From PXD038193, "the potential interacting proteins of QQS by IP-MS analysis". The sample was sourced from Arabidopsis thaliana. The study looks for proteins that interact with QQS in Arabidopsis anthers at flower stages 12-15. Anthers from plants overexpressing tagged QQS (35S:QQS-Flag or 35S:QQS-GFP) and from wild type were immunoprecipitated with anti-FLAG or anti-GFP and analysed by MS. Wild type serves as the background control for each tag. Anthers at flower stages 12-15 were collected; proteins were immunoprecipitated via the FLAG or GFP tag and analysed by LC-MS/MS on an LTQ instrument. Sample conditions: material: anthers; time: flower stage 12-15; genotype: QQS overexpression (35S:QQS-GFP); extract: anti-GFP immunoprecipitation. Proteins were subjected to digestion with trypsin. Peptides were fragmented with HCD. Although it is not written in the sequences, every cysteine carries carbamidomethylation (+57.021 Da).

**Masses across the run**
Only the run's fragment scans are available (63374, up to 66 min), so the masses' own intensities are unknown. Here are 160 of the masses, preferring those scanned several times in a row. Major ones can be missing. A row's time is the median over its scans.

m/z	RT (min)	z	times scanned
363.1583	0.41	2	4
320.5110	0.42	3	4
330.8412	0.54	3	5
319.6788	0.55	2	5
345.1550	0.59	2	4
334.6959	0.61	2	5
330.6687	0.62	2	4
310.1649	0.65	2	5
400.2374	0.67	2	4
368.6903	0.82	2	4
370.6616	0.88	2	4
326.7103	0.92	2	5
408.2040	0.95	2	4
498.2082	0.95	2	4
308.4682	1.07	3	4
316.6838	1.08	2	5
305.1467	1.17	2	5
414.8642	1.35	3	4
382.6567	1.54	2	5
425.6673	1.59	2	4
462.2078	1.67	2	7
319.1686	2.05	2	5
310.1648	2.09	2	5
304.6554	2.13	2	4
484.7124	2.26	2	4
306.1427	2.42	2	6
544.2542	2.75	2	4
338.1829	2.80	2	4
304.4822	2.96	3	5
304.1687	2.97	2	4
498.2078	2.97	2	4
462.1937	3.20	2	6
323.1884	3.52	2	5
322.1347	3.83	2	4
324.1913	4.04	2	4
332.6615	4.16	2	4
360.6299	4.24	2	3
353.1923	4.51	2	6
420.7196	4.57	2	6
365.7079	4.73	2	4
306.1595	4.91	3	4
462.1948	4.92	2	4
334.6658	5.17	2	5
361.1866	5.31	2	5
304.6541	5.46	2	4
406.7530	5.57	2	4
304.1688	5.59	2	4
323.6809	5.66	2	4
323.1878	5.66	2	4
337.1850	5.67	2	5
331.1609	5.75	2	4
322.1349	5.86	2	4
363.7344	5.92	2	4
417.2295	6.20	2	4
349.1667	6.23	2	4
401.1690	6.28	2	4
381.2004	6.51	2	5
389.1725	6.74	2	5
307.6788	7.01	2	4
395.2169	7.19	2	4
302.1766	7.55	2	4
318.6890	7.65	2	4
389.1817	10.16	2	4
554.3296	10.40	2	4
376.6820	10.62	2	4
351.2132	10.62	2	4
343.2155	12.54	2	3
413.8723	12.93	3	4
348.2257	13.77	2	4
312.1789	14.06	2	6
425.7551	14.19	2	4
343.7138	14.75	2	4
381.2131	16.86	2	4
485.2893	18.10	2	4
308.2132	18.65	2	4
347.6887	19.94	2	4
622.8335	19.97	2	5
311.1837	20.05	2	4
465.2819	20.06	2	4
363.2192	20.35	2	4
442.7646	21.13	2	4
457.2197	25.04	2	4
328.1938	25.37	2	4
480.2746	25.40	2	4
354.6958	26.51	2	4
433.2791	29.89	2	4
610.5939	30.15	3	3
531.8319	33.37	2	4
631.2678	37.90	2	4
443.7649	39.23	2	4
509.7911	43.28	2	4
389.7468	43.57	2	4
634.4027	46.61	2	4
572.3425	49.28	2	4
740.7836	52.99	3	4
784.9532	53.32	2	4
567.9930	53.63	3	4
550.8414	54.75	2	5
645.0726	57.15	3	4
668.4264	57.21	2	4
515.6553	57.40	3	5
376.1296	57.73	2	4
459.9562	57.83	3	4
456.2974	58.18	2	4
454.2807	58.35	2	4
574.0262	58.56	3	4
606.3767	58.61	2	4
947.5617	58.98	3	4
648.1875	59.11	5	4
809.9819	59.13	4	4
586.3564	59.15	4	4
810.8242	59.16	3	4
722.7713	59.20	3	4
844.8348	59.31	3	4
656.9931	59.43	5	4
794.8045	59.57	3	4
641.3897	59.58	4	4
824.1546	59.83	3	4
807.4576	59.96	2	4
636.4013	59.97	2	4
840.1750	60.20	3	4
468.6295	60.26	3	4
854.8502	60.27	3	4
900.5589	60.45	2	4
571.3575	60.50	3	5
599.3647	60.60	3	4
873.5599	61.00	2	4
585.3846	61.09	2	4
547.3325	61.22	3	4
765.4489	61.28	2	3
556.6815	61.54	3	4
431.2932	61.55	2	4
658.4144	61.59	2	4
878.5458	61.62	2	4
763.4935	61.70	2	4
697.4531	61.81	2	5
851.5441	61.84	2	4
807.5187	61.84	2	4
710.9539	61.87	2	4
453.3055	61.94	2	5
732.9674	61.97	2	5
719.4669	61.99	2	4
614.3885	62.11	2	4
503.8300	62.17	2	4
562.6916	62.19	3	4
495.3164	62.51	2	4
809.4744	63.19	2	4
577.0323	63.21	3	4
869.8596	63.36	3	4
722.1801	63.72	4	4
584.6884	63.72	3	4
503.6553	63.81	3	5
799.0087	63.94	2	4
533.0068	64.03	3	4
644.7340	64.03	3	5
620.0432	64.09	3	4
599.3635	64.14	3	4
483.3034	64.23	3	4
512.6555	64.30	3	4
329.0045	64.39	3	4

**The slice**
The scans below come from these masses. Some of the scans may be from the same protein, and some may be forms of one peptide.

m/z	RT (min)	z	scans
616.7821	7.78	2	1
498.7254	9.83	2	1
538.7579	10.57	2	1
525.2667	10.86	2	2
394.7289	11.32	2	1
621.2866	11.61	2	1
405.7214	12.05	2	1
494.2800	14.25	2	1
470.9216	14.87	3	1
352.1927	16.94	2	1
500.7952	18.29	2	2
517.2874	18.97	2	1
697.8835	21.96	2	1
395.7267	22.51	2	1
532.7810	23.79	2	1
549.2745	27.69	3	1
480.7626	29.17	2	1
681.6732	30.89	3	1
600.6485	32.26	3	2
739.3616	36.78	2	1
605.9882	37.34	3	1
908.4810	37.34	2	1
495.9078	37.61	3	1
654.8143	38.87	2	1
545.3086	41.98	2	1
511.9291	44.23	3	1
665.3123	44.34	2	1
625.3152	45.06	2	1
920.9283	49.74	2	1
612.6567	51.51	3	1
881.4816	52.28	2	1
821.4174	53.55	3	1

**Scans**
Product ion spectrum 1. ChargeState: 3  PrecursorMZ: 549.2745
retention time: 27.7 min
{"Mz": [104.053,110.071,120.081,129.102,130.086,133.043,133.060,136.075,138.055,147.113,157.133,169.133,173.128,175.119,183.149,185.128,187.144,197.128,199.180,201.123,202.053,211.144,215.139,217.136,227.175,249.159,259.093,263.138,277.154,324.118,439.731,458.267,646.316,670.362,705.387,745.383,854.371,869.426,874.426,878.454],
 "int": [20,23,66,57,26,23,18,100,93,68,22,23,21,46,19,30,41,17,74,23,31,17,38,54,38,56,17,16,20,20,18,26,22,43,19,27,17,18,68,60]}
Sequence: LYEEIGDGVSATVHR
Assignment confidence: weak
Alternatives: none
Explained peaks: 175.119 y1 | 670.362 y6 | 277.154 b2 | 249.159 a2 | 110.071 immonium H | 136.075 immonium Y

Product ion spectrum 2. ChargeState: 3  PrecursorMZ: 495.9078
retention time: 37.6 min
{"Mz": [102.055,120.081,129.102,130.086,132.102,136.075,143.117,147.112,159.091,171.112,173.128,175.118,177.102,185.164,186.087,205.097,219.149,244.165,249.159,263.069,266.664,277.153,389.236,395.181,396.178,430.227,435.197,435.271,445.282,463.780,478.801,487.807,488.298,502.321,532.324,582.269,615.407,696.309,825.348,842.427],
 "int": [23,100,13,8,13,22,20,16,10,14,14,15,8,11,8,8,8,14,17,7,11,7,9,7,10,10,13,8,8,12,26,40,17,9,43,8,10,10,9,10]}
Sequence: RDYFNEEPFLR
Assignment confidence: very strong
Alternatives: none
Explained peaks: 175.118 y1 | 435.271 y3 | 532.324 y4 | 266.664 y4++ | 435.197 b3 | 582.269 b4 | 696.309 b5 | 825.348 b6 | 102.055 immonium E | 120.081 immonium F | 136.075 immonium Y

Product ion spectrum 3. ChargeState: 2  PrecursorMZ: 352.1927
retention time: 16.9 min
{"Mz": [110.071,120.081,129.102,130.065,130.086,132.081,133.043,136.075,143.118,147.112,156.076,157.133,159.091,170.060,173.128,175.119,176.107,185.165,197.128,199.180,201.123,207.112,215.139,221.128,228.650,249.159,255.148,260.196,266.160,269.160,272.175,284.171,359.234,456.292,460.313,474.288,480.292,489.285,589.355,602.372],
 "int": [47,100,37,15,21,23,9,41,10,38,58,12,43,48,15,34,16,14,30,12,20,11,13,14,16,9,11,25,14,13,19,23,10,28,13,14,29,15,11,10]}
Sequence: unassigned

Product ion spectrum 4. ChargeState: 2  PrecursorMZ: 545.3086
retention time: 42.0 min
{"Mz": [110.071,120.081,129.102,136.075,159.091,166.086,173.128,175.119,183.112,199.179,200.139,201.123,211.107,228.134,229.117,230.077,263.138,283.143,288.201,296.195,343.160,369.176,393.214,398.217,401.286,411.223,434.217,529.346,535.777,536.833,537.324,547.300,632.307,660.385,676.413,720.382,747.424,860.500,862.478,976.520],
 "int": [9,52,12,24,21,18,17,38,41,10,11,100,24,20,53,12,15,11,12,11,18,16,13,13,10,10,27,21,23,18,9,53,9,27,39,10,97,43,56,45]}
Sequence: INDAFQLLR
Assignment confidence: very strong
Alternatives: none
Explained peaks: 175.119 y1 | 288.201 y2 | 401.286 y3 | 529.346 y4 | 676.413 y5 | 862.478 y7 | 976.520 y8 | 228.134 b2 | 343.160 b3 | 211.107 b2-NH3 | 200.139 a2 | 120.081 immonium F

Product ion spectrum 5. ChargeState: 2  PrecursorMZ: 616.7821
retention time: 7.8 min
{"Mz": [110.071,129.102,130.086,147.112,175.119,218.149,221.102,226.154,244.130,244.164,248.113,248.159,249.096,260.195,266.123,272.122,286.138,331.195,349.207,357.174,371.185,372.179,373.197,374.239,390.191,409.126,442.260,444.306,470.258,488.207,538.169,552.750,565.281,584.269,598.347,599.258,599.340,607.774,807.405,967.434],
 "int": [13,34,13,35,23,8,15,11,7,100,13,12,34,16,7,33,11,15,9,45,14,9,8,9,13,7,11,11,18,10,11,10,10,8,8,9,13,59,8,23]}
Sequence: QHCELSETTK
Assignment confidence: very strong
Alternatives: none
Explained peaks: 147.112 y1 | 248.159 y2 | 349.207 y3 | 565.281 y5 | 807.405 y7 | 967.434 y8 | 552.750 y9++ | 266.123 b2 | 129.102 y1-H2O | 130.086 y1-NH3 | 331.195 y3-H2O | 248.113 b2-H2O | 249.096 b2-NH3 | 409.126 b3-NH3 | 538.169 b4-NH3 | 607.774 precursor-H2O++ | 110.071 immonium H

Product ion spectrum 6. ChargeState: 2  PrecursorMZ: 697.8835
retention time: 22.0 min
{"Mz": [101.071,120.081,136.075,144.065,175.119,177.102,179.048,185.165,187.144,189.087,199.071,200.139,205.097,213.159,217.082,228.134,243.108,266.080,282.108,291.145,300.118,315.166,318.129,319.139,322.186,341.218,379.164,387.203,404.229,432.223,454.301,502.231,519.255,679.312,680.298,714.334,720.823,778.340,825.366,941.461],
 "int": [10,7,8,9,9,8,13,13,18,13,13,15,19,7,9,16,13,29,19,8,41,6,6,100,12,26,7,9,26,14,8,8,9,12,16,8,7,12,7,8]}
Sequence: LVQLVQGMQHNK
Assignment confidence: strong
Alternatives: none
Explained peaks: 714.334 y6 | 941.461 y8 | 213.159 b2 | 341.218 b3 | 454.301 b4 | 825.366 y7-NH3 | 185.165 a2 | 101.071 immonium Q

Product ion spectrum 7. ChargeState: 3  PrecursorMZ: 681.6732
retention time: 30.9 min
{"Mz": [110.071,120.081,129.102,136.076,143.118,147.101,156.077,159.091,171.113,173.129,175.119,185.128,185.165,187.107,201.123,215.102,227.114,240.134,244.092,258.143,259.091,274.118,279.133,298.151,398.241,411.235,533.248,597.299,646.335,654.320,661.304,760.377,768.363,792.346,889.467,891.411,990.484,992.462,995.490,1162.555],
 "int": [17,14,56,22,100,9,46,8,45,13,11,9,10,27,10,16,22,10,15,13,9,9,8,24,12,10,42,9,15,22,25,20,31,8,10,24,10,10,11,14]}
Sequence: AVSLKPCYEGGINGGEIAAH
Assignment confidence: very strong
Alternatives: none
Explained peaks: 156.077 y1 | 227.114 y2 | 298.151 y3 | 411.235 y4 | 597.299 y6 | 654.320 y7 | 768.363 y8 | 995.490 y11 | 171.113 b2 | 258.143 b3 | 1162.555 b11 | 240.134 b3-H2O | 143.118 a2 | 173.129 internal SL-CO | 185.128 internal IA | 187.107 internal VS | 201.123 internal SL | 244.092 internal EGG | 110.071 immonium H | 136.076 immonium Y

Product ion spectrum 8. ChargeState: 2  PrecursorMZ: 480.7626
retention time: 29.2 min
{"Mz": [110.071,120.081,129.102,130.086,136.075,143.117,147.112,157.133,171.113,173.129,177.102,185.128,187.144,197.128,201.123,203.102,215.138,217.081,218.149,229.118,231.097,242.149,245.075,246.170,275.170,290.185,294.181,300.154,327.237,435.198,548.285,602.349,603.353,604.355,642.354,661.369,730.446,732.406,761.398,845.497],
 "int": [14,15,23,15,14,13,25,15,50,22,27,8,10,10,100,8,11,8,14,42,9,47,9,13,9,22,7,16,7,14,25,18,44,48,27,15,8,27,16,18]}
Sequence: DLAILCQK
Assignment confidence: very strong
Alternatives: none
Explained peaks: 147.112 y1 | 275.170 y2 | 435.198 y3 | 548.285 y4 | 661.369 y5 | 732.406 y6 | 845.497 y7 | 229.118 b2 | 300.154 b3 | 129.102 y1-H2O | 130.086 y1-NH3 | 201.123 a2

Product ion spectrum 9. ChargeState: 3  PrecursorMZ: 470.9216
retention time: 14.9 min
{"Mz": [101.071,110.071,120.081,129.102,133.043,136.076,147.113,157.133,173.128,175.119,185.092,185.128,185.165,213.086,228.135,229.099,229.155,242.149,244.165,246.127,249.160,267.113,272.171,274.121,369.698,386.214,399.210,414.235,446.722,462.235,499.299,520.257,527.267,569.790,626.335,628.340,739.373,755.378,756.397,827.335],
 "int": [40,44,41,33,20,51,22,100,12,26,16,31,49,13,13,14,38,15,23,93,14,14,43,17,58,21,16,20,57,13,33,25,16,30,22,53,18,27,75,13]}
Sequence: LVQLVQGM(ox)QHNK
Assignment confidence: weak
Alternatives: none
Explained peaks: 147.113 y1 | 129.102 y1-H2O | 527.267 y9-NH3++ | 185.165 a2 | 101.071 immonium Q | 110.071 immonium H
Probably co-isolated: ALQELNPR, 2+, precursor 470.77. Ions: 175.119 y1 | 185.128 b2 | 272.171 y2 | 386.214 y3 | 499.299 y4 | 628.340 y5 | 756.397 y6

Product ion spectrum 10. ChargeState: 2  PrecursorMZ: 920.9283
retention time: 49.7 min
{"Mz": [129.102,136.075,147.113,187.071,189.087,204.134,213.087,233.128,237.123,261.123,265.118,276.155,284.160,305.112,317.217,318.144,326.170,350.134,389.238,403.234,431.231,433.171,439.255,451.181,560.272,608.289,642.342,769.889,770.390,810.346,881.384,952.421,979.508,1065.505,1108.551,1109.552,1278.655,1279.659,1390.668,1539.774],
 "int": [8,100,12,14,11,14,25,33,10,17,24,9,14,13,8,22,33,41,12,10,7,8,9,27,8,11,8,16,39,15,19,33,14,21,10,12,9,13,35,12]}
Sequence: DAYTPDIIAASDCMLGK
Assignment confidence: very strong
Alternatives: none
Explained peaks: 147.113 y1 | 204.134 y2 | 317.217 y3 | 608.289 y5 | 810.346 y7 | 881.384 y8 | 952.421 y9 | 1065.505 y10 | 1390.668 y13 | 187.071 b2 | 350.134 b3 | 451.181 b4 | 129.102 y1-H2O | 431.231 y4-NH3 | 433.171 b4-H2O | 213.087 internal PD | 237.123 internal YT-CO | 265.118 internal YT | 326.170 internal PDI | 439.255 internal PDII | 136.075 immonium Y
Probably co-isolated: TSIPYGLEGGTEFVLEK, 2+, precursor 920.48. Ions: 189.087 b2 | 276.155 y2 | 389.238 y3 | 979.508 y9 | 1108.551 y10 | 1278.655 y12

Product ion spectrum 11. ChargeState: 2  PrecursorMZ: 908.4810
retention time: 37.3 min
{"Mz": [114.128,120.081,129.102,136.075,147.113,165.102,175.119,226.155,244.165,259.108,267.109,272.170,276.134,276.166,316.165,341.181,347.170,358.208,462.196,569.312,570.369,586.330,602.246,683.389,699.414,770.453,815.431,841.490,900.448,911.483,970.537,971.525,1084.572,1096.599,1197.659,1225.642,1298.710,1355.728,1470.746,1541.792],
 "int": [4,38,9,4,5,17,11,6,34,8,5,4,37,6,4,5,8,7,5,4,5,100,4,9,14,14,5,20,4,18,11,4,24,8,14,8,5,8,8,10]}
Sequence: VSFSGIEGKPEDVLNPK
Assignment confidence: very strong
Alternatives: none
Explained peaks: 147.113 y1 | 244.165 y2 | 358.208 y3 | 911.483 y8 | 1096.599 y10 | 1225.642 y11 | 815.431 y15++ | 129.102 y1-H2O | 226.155 y2-H2O | 341.181 y3-NH3 | 316.165 b3-H2O | 120.081 immonium F

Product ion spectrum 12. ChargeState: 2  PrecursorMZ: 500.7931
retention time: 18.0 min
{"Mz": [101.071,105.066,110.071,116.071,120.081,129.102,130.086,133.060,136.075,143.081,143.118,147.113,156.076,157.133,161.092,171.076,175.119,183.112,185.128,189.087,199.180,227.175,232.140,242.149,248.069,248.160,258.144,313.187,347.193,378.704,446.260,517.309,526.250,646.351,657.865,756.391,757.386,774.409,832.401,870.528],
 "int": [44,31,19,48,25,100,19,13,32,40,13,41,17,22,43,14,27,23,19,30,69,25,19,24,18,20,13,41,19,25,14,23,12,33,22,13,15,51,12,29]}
Sequence: ILQETAIGR
Assignment confidence: very strong
Alternatives: none
Explained peaks: 175.119 y1 | 232.140 y2 | 517.309 y5 | 646.351 y6 | 774.409 y7 | 227.175 b2 | 756.391 y7-H2O | 757.386 y7-NH3 | 378.704 y7-H2O++ | 199.180 a2 | 242.149 internal AIG | 101.071 immonium Q

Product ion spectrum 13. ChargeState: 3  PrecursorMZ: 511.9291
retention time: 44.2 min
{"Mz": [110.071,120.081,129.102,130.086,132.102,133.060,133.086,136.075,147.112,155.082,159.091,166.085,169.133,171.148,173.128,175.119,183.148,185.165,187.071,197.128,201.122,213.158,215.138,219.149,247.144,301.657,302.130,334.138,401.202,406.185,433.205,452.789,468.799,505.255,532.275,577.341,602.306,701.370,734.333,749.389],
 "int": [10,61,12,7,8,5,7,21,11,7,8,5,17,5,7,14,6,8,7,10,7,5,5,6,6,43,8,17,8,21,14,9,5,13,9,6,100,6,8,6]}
Sequence: ADFVVSDVVPVACR
Assignment confidence: very strong
Alternatives: none
Explained peaks: 175.119 y1 | 406.185 y3 | 505.255 y4 | 602.306 y5 | 301.657 y5++ | 701.370 y6 | 187.071 b2 | 334.138 b3 | 433.205 b4 | 532.275 b5 | 734.333 b7 | 169.133 internal VP-CO | 197.128 internal VP | 219.149 internal FV-CO | 247.144 internal FV | 401.202 internal VVSD | 120.081 immonium F

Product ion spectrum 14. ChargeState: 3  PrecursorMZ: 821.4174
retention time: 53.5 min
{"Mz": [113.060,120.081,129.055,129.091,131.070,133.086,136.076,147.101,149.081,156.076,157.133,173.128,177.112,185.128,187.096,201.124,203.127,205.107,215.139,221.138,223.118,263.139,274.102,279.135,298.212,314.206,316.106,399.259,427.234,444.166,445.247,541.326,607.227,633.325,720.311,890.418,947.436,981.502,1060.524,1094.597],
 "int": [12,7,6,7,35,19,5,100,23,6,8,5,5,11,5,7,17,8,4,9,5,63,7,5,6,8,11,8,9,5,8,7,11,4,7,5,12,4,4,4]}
Sequence: ALLTSATSDEQLTALGGLLYQCH
Assignment confidence: very strong
Alternatives: none
Explained peaks: 156.076 y1 | 316.106 y2 | 444.166 y3 | 607.227 y4 | 720.311 y5 | 890.418 y7 | 947.436 y8 | 1060.524 y9 | 185.128 b2 | 298.212 b3 | 399.259 b4 | 157.133 a2 | 136.076 immonium Y

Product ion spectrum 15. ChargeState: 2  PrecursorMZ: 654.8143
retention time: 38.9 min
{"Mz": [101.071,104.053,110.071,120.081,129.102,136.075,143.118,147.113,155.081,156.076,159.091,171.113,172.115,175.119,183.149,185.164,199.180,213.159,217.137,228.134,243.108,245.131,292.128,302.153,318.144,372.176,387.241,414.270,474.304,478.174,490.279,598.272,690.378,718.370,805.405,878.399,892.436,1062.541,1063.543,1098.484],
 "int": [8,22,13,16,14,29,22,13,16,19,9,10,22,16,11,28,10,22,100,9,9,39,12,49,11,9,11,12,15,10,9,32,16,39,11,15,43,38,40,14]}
Sequence: LPGYCPMPAFR
Assignment confidence: very strong
Alternatives: none
Explained peaks: 175.119 y1 | 490.279 y4 | 718.370 y6 | 878.399 y7 | 1098.484 y9 | 598.272 y10++ | 183.149 a2 | 318.144 internal PGY | 478.174 internal PGYC | 104.053 immonium M | 120.081 immonium F | 136.075 immonium Y
Probably co-isolated: MLGISDTDLVSR, 2+, precursor 653.84. Ions: 245.131 b2 | 302.153 b3 | 474.304 y4 | 690.378 y6 | 805.405 y7 | 892.436 y8 | 1062.541 y10

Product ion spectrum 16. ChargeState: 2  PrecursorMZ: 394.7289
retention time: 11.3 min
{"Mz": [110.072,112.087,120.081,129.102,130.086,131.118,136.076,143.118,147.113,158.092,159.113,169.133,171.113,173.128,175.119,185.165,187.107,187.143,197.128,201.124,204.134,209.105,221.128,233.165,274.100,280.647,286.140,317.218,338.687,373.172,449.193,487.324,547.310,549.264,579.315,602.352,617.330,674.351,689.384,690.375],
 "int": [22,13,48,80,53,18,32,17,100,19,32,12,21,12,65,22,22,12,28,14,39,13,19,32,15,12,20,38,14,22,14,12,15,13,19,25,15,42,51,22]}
Sequence: VSDAVLGK
Assignment confidence: very strong
Alternatives: none
Explained peaks: 147.113 y1 | 204.134 y2 | 317.218 y3 | 487.324 y5 | 602.352 y6 | 689.384 y7 | 187.107 b2 | 373.172 b4 | 129.102 y1-H2O | 130.086 y1-NH3 | 159.113 a2 | 286.140 internal DAV

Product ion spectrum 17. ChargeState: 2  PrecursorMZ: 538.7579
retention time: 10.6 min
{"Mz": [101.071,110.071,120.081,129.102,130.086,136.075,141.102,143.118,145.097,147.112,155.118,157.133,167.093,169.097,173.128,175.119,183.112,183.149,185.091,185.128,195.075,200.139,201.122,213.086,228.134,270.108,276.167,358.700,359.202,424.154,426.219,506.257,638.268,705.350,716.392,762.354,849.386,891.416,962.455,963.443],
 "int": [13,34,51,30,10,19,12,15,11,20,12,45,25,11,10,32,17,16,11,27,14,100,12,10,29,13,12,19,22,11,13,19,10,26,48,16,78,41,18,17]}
Sequence: NISGSMQSPR
Assignment confidence: strong
Alternatives: none
Explained peaks: 175.119 y1 | 359.202 y3 | 762.354 y7 | 849.386 y8 | 228.134 b2 | 200.139 a2 | 101.071 immonium Q

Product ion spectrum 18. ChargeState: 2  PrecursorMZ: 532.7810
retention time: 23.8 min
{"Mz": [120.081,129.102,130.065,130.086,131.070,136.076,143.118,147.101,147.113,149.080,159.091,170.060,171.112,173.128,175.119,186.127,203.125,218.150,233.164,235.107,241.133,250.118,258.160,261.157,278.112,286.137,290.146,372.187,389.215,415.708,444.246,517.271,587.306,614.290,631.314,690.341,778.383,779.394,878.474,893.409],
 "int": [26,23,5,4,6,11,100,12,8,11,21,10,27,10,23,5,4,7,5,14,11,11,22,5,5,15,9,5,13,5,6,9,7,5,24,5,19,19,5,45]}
Sequence: WVNYIQNK
Assignment confidence: very strong
Alternatives: none
Explained peaks: 147.113 y1 | 261.157 y2 | 389.215 y3 | 878.474 y7 | 129.102 y1-H2O | 130.086 y1-NH3 | 372.187 y3-NH3 | 258.160 a2 | 136.076 immonium Y | 159.091 immonium W
Probably co-isolated: GIDFNQVDR, 2+, precursor 532.26. Ions: 171.112 b2 | 175.119 y1 | 290.146 y2 | 517.271 y4 | 631.314 y5 | 778.383 y6 | 893.409 y7

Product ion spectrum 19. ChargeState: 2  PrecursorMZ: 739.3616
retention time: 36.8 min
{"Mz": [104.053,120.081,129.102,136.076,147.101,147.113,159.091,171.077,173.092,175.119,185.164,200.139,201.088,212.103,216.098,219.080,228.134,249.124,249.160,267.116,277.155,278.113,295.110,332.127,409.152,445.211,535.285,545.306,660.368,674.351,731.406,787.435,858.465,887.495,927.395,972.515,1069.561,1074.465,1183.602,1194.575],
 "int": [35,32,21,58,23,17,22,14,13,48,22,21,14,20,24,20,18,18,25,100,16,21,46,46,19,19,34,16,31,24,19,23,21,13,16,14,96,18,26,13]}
Sequence: MYNPNALEQLER
Assignment confidence: very strong
Alternatives: none
Explained peaks: 175.119 y1 | 545.306 y4 | 674.351 y5 | 787.435 y6 | 858.465 y7 | 972.515 y8 | 1069.561 y9 | 535.285 y9++ | 1183.602 y10 | 295.110 b2 | 409.152 b3 | 267.116 a2 | 212.103 internal NP | 278.113 internal YN | 104.053 immonium M | 136.076 immonium Y

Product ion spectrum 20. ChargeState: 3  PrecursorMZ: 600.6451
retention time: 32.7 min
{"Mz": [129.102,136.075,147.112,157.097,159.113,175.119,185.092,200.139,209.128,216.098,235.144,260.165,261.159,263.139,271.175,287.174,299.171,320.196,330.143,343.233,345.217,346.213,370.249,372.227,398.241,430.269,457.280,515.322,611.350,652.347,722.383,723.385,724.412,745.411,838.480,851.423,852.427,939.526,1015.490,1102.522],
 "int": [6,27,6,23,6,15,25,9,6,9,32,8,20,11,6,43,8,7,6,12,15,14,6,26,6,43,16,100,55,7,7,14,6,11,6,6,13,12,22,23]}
Sequence: SPSSHPYLSVSVTDPVK
Assignment confidence: strong
Alternatives: none
Explained peaks: 147.112 y1 | 343.233 y3 | 745.411 y7 | 185.092 b2 | 129.102 y1-H2O | 157.097 a2 | 136.075 immonium Y

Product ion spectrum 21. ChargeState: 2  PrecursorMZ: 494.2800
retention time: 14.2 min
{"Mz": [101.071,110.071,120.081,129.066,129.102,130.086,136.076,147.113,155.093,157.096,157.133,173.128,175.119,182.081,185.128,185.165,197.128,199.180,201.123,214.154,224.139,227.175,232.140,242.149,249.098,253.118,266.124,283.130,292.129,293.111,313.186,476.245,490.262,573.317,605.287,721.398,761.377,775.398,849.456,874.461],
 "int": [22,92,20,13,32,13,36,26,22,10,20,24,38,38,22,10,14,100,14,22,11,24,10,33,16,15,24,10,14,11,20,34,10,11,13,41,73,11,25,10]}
Sequence: IIGVDANASK
Assignment confidence: very strong
Alternatives: none
Explained peaks: 147.113 y1 | 490.262 y5 | 605.287 y6 | 761.377 y8 | 874.461 y9 | 227.175 b2 | 129.102 y1-H2O | 130.086 y1-NH3 | 199.180 a2

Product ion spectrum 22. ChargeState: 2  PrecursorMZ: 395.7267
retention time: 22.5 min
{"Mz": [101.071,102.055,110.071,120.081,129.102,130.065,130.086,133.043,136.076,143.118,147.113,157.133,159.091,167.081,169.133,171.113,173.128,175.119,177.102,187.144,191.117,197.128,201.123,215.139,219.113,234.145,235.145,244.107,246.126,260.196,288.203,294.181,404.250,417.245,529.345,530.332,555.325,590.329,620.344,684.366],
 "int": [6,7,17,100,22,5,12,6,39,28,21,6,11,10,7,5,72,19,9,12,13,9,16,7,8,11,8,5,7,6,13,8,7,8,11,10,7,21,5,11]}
Sequence: TVWGLSK
Assignment confidence: strong
Alternatives: none
Explained peaks: 147.113 y1 | 234.145 y2 | 404.250 y4 | 590.329 y5 | 201.123 b2 | 129.102 y1-H2O | 130.086 y1-NH3 | 173.128 a2 | 159.091 immonium W

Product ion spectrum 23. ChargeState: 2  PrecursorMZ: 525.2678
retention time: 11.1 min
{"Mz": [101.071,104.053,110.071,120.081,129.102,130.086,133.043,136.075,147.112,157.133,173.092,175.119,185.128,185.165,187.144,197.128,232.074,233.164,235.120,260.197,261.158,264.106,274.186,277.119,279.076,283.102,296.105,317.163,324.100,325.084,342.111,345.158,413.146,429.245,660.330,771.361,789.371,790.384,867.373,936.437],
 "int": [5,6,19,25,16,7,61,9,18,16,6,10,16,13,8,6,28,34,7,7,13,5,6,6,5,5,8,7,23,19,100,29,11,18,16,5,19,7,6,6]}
Sequence: IFEGSSPGAGK
Assignment confidence: very strong
Alternatives: none
Explained peaks: 147.112 y1 | 429.245 y5 | 660.330 y8 | 789.371 y9 | 936.437 y10 | 261.158 b2 | 129.102 y1-H2O | 130.086 y1-NH3 | 771.361 y9-H2O | 233.164 a2 | 120.081 immonium F

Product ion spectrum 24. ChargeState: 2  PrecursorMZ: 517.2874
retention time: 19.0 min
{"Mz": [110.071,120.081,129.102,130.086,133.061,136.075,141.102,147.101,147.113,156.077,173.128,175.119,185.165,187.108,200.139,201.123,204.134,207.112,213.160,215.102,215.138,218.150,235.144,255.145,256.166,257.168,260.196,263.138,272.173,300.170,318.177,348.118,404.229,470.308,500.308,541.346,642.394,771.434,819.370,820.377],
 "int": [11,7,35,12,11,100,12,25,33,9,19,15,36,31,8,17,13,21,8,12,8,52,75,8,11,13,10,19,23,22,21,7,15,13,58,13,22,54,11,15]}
Sequence: YVETAVVPR
Assignment confidence: very strong
Alternatives: none
Explained peaks: 175.119 y1 | 272.173 y2 | 470.308 y4 | 541.346 y5 | 642.394 y6 | 771.434 y7 | 263.138 b2 | 255.145 y2-NH3 | 235.144 a2 | 136.075 immonium Y

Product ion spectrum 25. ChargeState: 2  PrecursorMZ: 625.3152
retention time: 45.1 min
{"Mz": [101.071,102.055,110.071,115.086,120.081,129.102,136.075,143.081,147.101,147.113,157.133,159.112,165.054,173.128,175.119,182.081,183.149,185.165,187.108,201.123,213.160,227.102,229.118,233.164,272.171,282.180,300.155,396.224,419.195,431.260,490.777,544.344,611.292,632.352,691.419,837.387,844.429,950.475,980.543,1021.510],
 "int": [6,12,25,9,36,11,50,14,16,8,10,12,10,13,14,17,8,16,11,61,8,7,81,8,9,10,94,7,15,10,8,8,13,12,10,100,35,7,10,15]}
Sequence: DIAIPEWYSR
Assignment confidence: very strong
Alternatives: none
Explained peaks: 175.119 y1 | 611.292 y4 | 837.387 y6 | 419.195 y6++ | 950.475 y7 | 1021.510 y8 | 229.118 b2 | 300.155 b3 | 201.123 a2 | 227.102 internal PE | 282.180 internal AIP | 102.055 immonium E | 136.075 immonium Y

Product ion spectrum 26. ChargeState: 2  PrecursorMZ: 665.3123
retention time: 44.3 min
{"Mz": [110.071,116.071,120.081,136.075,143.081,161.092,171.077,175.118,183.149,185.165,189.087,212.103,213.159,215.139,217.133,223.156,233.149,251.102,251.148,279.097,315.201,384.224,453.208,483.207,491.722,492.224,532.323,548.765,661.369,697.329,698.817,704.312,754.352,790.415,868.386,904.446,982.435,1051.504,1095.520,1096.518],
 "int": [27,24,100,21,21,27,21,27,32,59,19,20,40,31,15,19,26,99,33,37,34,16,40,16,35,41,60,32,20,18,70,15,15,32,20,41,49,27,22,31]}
Sequence: DYFNEEPFLR
Assignment confidence: very strong
Alternatives: none
Explained peaks: 175.118 y1 | 532.323 y4 | 661.369 y5 | 790.415 y6 | 904.446 y7 | 1051.504 y8 | 279.097 b2 | 251.102 a2 | 120.081 immonium F | 136.075 immonium Y

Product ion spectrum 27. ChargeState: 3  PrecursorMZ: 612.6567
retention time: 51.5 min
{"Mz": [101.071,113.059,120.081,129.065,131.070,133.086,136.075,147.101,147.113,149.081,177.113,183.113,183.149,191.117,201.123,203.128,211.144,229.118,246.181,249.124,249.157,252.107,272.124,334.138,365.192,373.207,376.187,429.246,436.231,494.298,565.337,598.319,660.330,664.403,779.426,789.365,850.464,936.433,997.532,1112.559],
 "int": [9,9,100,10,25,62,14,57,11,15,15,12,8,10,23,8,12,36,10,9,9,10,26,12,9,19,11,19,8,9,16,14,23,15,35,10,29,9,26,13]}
Relative to scan 23, this peptide measures about 786.43 Da heavier. Shared peaks include that scan's y1, y5, y8, y9 and y10.
Sequence: AATGYLPLIFEGSSPGAGK
Assignment confidence: strong
Alternatives: none
Explained peaks: 147.113 y1 | 429.246 y5 | 660.330 y8 | 789.365 y9 | 936.433 y10 | 272.124 internal SSP | 334.138 internal FEG | 120.081 immonium F | 136.075 immonium Y
Probably co-isolated: LDFADVATFVK, 2+, precursor 613.33. Ions: 229.118 b2 | 246.181 y2 | 376.187 b3 | 494.298 y4 | 565.337 y5 | 664.403 y6 | 779.426 y7 | 850.464 y8 | 997.532 y9 | 1112.559 y10

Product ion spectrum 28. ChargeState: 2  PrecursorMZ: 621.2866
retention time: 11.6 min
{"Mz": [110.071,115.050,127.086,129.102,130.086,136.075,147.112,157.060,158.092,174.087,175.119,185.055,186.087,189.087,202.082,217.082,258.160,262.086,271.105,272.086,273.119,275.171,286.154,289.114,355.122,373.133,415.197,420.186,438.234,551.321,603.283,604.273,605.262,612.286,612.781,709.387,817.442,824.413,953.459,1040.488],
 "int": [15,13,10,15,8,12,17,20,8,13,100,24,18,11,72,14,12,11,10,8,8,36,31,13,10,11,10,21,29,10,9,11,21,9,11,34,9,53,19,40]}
Sequence: SNSEDGTLYGAK
Assignment confidence: very strong
Alternatives: none
Explained peaks: 147.112 y1 | 275.171 y3 | 438.234 y4 | 551.321 y5 | 709.387 y7 | 824.413 y8 | 953.459 y9 | 1040.488 y10 | 202.082 b2 | 289.114 b3 | 129.102 y1-H2O | 130.086 y1-NH3 | 185.055 b2-NH3 | 271.105 b3-H2O | 272.086 b3-NH3 | 174.087 a2 | 612.286 precursor-H2O++ | 189.087 internal SE-CO | 217.082 internal SE | 136.075 immonium Y

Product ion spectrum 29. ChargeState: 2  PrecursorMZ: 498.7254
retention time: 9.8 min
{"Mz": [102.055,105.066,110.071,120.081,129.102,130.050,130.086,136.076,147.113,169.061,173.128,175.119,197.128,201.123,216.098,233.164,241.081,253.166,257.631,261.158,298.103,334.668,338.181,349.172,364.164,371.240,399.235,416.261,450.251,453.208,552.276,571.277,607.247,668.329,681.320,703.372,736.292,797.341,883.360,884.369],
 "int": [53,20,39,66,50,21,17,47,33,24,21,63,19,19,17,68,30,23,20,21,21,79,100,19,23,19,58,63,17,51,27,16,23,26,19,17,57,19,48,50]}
Sequence: IFENEGCK
Assignment confidence: very strong
Alternatives: none
Explained peaks: 147.113 y1 | 364.164 y3 | 607.247 y5 | 736.292 y6 | 883.360 y7 | 261.158 b2 | 129.102 y1-H2O | 130.086 y1-NH3 | 233.164 a2 | 102.055 immonium E | 120.081 immonium F | 884.369 y7 iso1

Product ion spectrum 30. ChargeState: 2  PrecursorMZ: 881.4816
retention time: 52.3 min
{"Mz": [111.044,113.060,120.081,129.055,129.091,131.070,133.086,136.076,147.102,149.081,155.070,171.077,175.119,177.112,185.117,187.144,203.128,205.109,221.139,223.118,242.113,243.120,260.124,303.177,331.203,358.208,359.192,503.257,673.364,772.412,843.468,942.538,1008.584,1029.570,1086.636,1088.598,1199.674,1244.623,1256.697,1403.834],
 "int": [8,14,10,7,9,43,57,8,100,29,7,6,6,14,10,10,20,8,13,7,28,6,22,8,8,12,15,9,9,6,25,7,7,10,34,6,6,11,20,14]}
Sequence: STAVFGLGSVGLAVAEGAR
Assignment confidence: very strong
Alternatives: none
Explained peaks: 175.119 y1 | 303.177 y3 | 503.257 y5 | 673.364 y7 | 843.468 y9 | 942.538 y10 | 1029.570 y11 | 1199.674 y13 | 1256.697 y14 | 260.124 b3 | 359.192 b4 | 171.077 b2-H2O | 242.113 b3-H2O | 120.081 immonium F

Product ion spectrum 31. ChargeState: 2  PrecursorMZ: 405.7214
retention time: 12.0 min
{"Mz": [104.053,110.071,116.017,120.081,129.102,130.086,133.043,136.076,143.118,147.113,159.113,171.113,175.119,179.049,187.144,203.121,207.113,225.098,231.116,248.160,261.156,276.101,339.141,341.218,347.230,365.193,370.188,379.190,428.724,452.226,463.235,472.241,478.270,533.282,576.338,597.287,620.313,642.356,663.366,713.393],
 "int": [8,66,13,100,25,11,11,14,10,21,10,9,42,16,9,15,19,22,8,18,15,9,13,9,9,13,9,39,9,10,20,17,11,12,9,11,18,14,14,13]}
Sequence: FSTTINK
Assignment confidence: strong
Alternatives: none
Explained peaks: 147.113 y1 | 261.156 y2 | 576.338 y5 | 663.366 y6 | 129.102 y1-H2O | 130.086 y1-NH3 | 207.113 a2 | 120.081 immonium F

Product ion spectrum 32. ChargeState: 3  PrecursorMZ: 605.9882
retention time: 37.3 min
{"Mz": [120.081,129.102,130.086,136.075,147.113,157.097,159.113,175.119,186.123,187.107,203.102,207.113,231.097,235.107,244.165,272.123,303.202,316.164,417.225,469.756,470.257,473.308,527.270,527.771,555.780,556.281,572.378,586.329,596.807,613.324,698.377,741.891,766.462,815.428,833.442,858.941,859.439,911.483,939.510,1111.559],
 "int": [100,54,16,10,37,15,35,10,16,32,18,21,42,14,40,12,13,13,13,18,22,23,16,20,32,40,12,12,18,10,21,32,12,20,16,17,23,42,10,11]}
Same neutral mass as scan 11, at another charge and at about the same time. Recurring here: scan 11's y1, y2, y8 and y15++.
Sequence: VSFSGIEGKPEDVLNPK
Assignment confidence: very strong
Alternatives: none
Explained peaks: 147.113 y1 | 244.165 y2 | 911.483 y8 | 613.324 y11++ | 698.377 y13++ | 741.891 y14++ | 815.428 y15++ | 858.941 y16++ | 187.107 b2 | 129.102 y1-H2O | 130.086 y1-NH3 | 316.164 b3-H2O | 159.113 a2 | 186.123 internal GK | 207.113 internal SF-CO | 235.107 internal SF | 120.081 immonium F | 859.439 y16++ iso1

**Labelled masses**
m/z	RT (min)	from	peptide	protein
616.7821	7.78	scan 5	QHCELSETTK	SNX1
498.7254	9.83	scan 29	IFENEGCK	TYRAAT2
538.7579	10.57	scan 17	NISGSMQSPR	SNX1
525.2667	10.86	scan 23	IFEGSSPGAGK	ARA1
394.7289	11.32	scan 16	VSDAVLGK	SNX1
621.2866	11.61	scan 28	SNSEDGTLYGAK	ARA1
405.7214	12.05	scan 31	FSTTINK	At1g32780
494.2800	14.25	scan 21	IIGVDANASK	At1g32780
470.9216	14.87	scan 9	LVQLVQGM(ox)QHNK (uncertain)	ARA1, if the peptide is right
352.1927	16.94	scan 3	unknown	-
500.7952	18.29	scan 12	ILQETAIGR	ARA1
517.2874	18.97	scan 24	YVETAVVPR	ARA1
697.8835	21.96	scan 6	LVQLVQGMQHNK	ARA1
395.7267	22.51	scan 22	TVWGLSK	MATH domain-containing protein (A0A178WJD9)
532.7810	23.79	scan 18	WVNYIQNK	Nucleic acid-binding, OB-fold-like protein (Q93VB0)
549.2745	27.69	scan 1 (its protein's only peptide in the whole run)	LYEEIGDGVSATVHR (uncertain)	Protein kinase domain-containing protein (A0A384KAM9), if the peptide is right (rests on one peptide)
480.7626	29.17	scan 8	DLAILCQK	ARA1
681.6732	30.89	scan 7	AVSLKPCYEGGINGGEIAAH	ARA1
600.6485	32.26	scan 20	SPSSHPYLSVSVTDPVK	SNX1
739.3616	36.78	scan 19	MYNPNALEQLER	TYRAAT2
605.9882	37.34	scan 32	VSFSGIEGKPEDVLNPK	Nucleic acid-binding, OB-fold-like protein (Q93VB0)
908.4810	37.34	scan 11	VSFSGIEGKPEDVLNPK	Nucleic acid-binding, OB-fold-like protein (Q93VB0)
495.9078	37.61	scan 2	RDYFNEEPFLR	ARA1
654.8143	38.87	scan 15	LPGYCPMPAFR	ARA1
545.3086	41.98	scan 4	INDAFQLLR	At1g32780
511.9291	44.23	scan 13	ADFVVSDVVPVACR	ARA1
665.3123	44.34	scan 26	DYFNEEPFLR	ARA1
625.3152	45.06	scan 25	DIAIPEWYSR	ARA1
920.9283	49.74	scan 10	DAYTPDIIAASDCMLGK	ARA1
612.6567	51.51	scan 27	AATGYLPLIFEGSSPGAGK	ARA1
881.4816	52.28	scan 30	STAVFGLGSVGLAVAEGAR	At1g32780
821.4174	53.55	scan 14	ALLTSATSDEQLTALGGLLYQCH	ARA1

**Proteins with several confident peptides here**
- Scans 2, 6, 7, 8, 10, 12, 13, 14, 15, 23, 24, 25, 26, 27 and 28: 15 peptides of L-arabinokinase (ARA1, O23461). These scans cover residues 145-153, 169-182, 234-244, 321-337, 358-368, 397-425, 455-464, 724-731, 915-937, 953-976 and 1009-1027 of its 1039 residues. Scan 9 may belong here too.
- Scans 4, 21, 30 and 31: 4 peptides of Alcohol dehydrogenase-like 3 (At1g32780, A1L4Y2). These scans cover residues 135-141, 208-226, 233-242 and 369-377 of its 394 residues.
- Scans 5, 16, 17 and 20: 4 peptides of Sorting nexin 1 (SNX1, Q9FG38). These scans cover residues 9-35, 171-178 and 298-307 of its 402 residues.
- Scans 11, 18 and 32: 2 peptides of Nucleic acid-binding, OB-fold-like protein (At2g40660, Q93VB0). These scans cover residues 128-135 and 330-346 of its 389 residues.
- Scans 19 and 29: 2 peptides of Arogenate dehydrogenase 2, chloroplastic (TYRAAT2, Q9LMR3). These scans cover residues 213-220 and 285-296 of its 358 residues.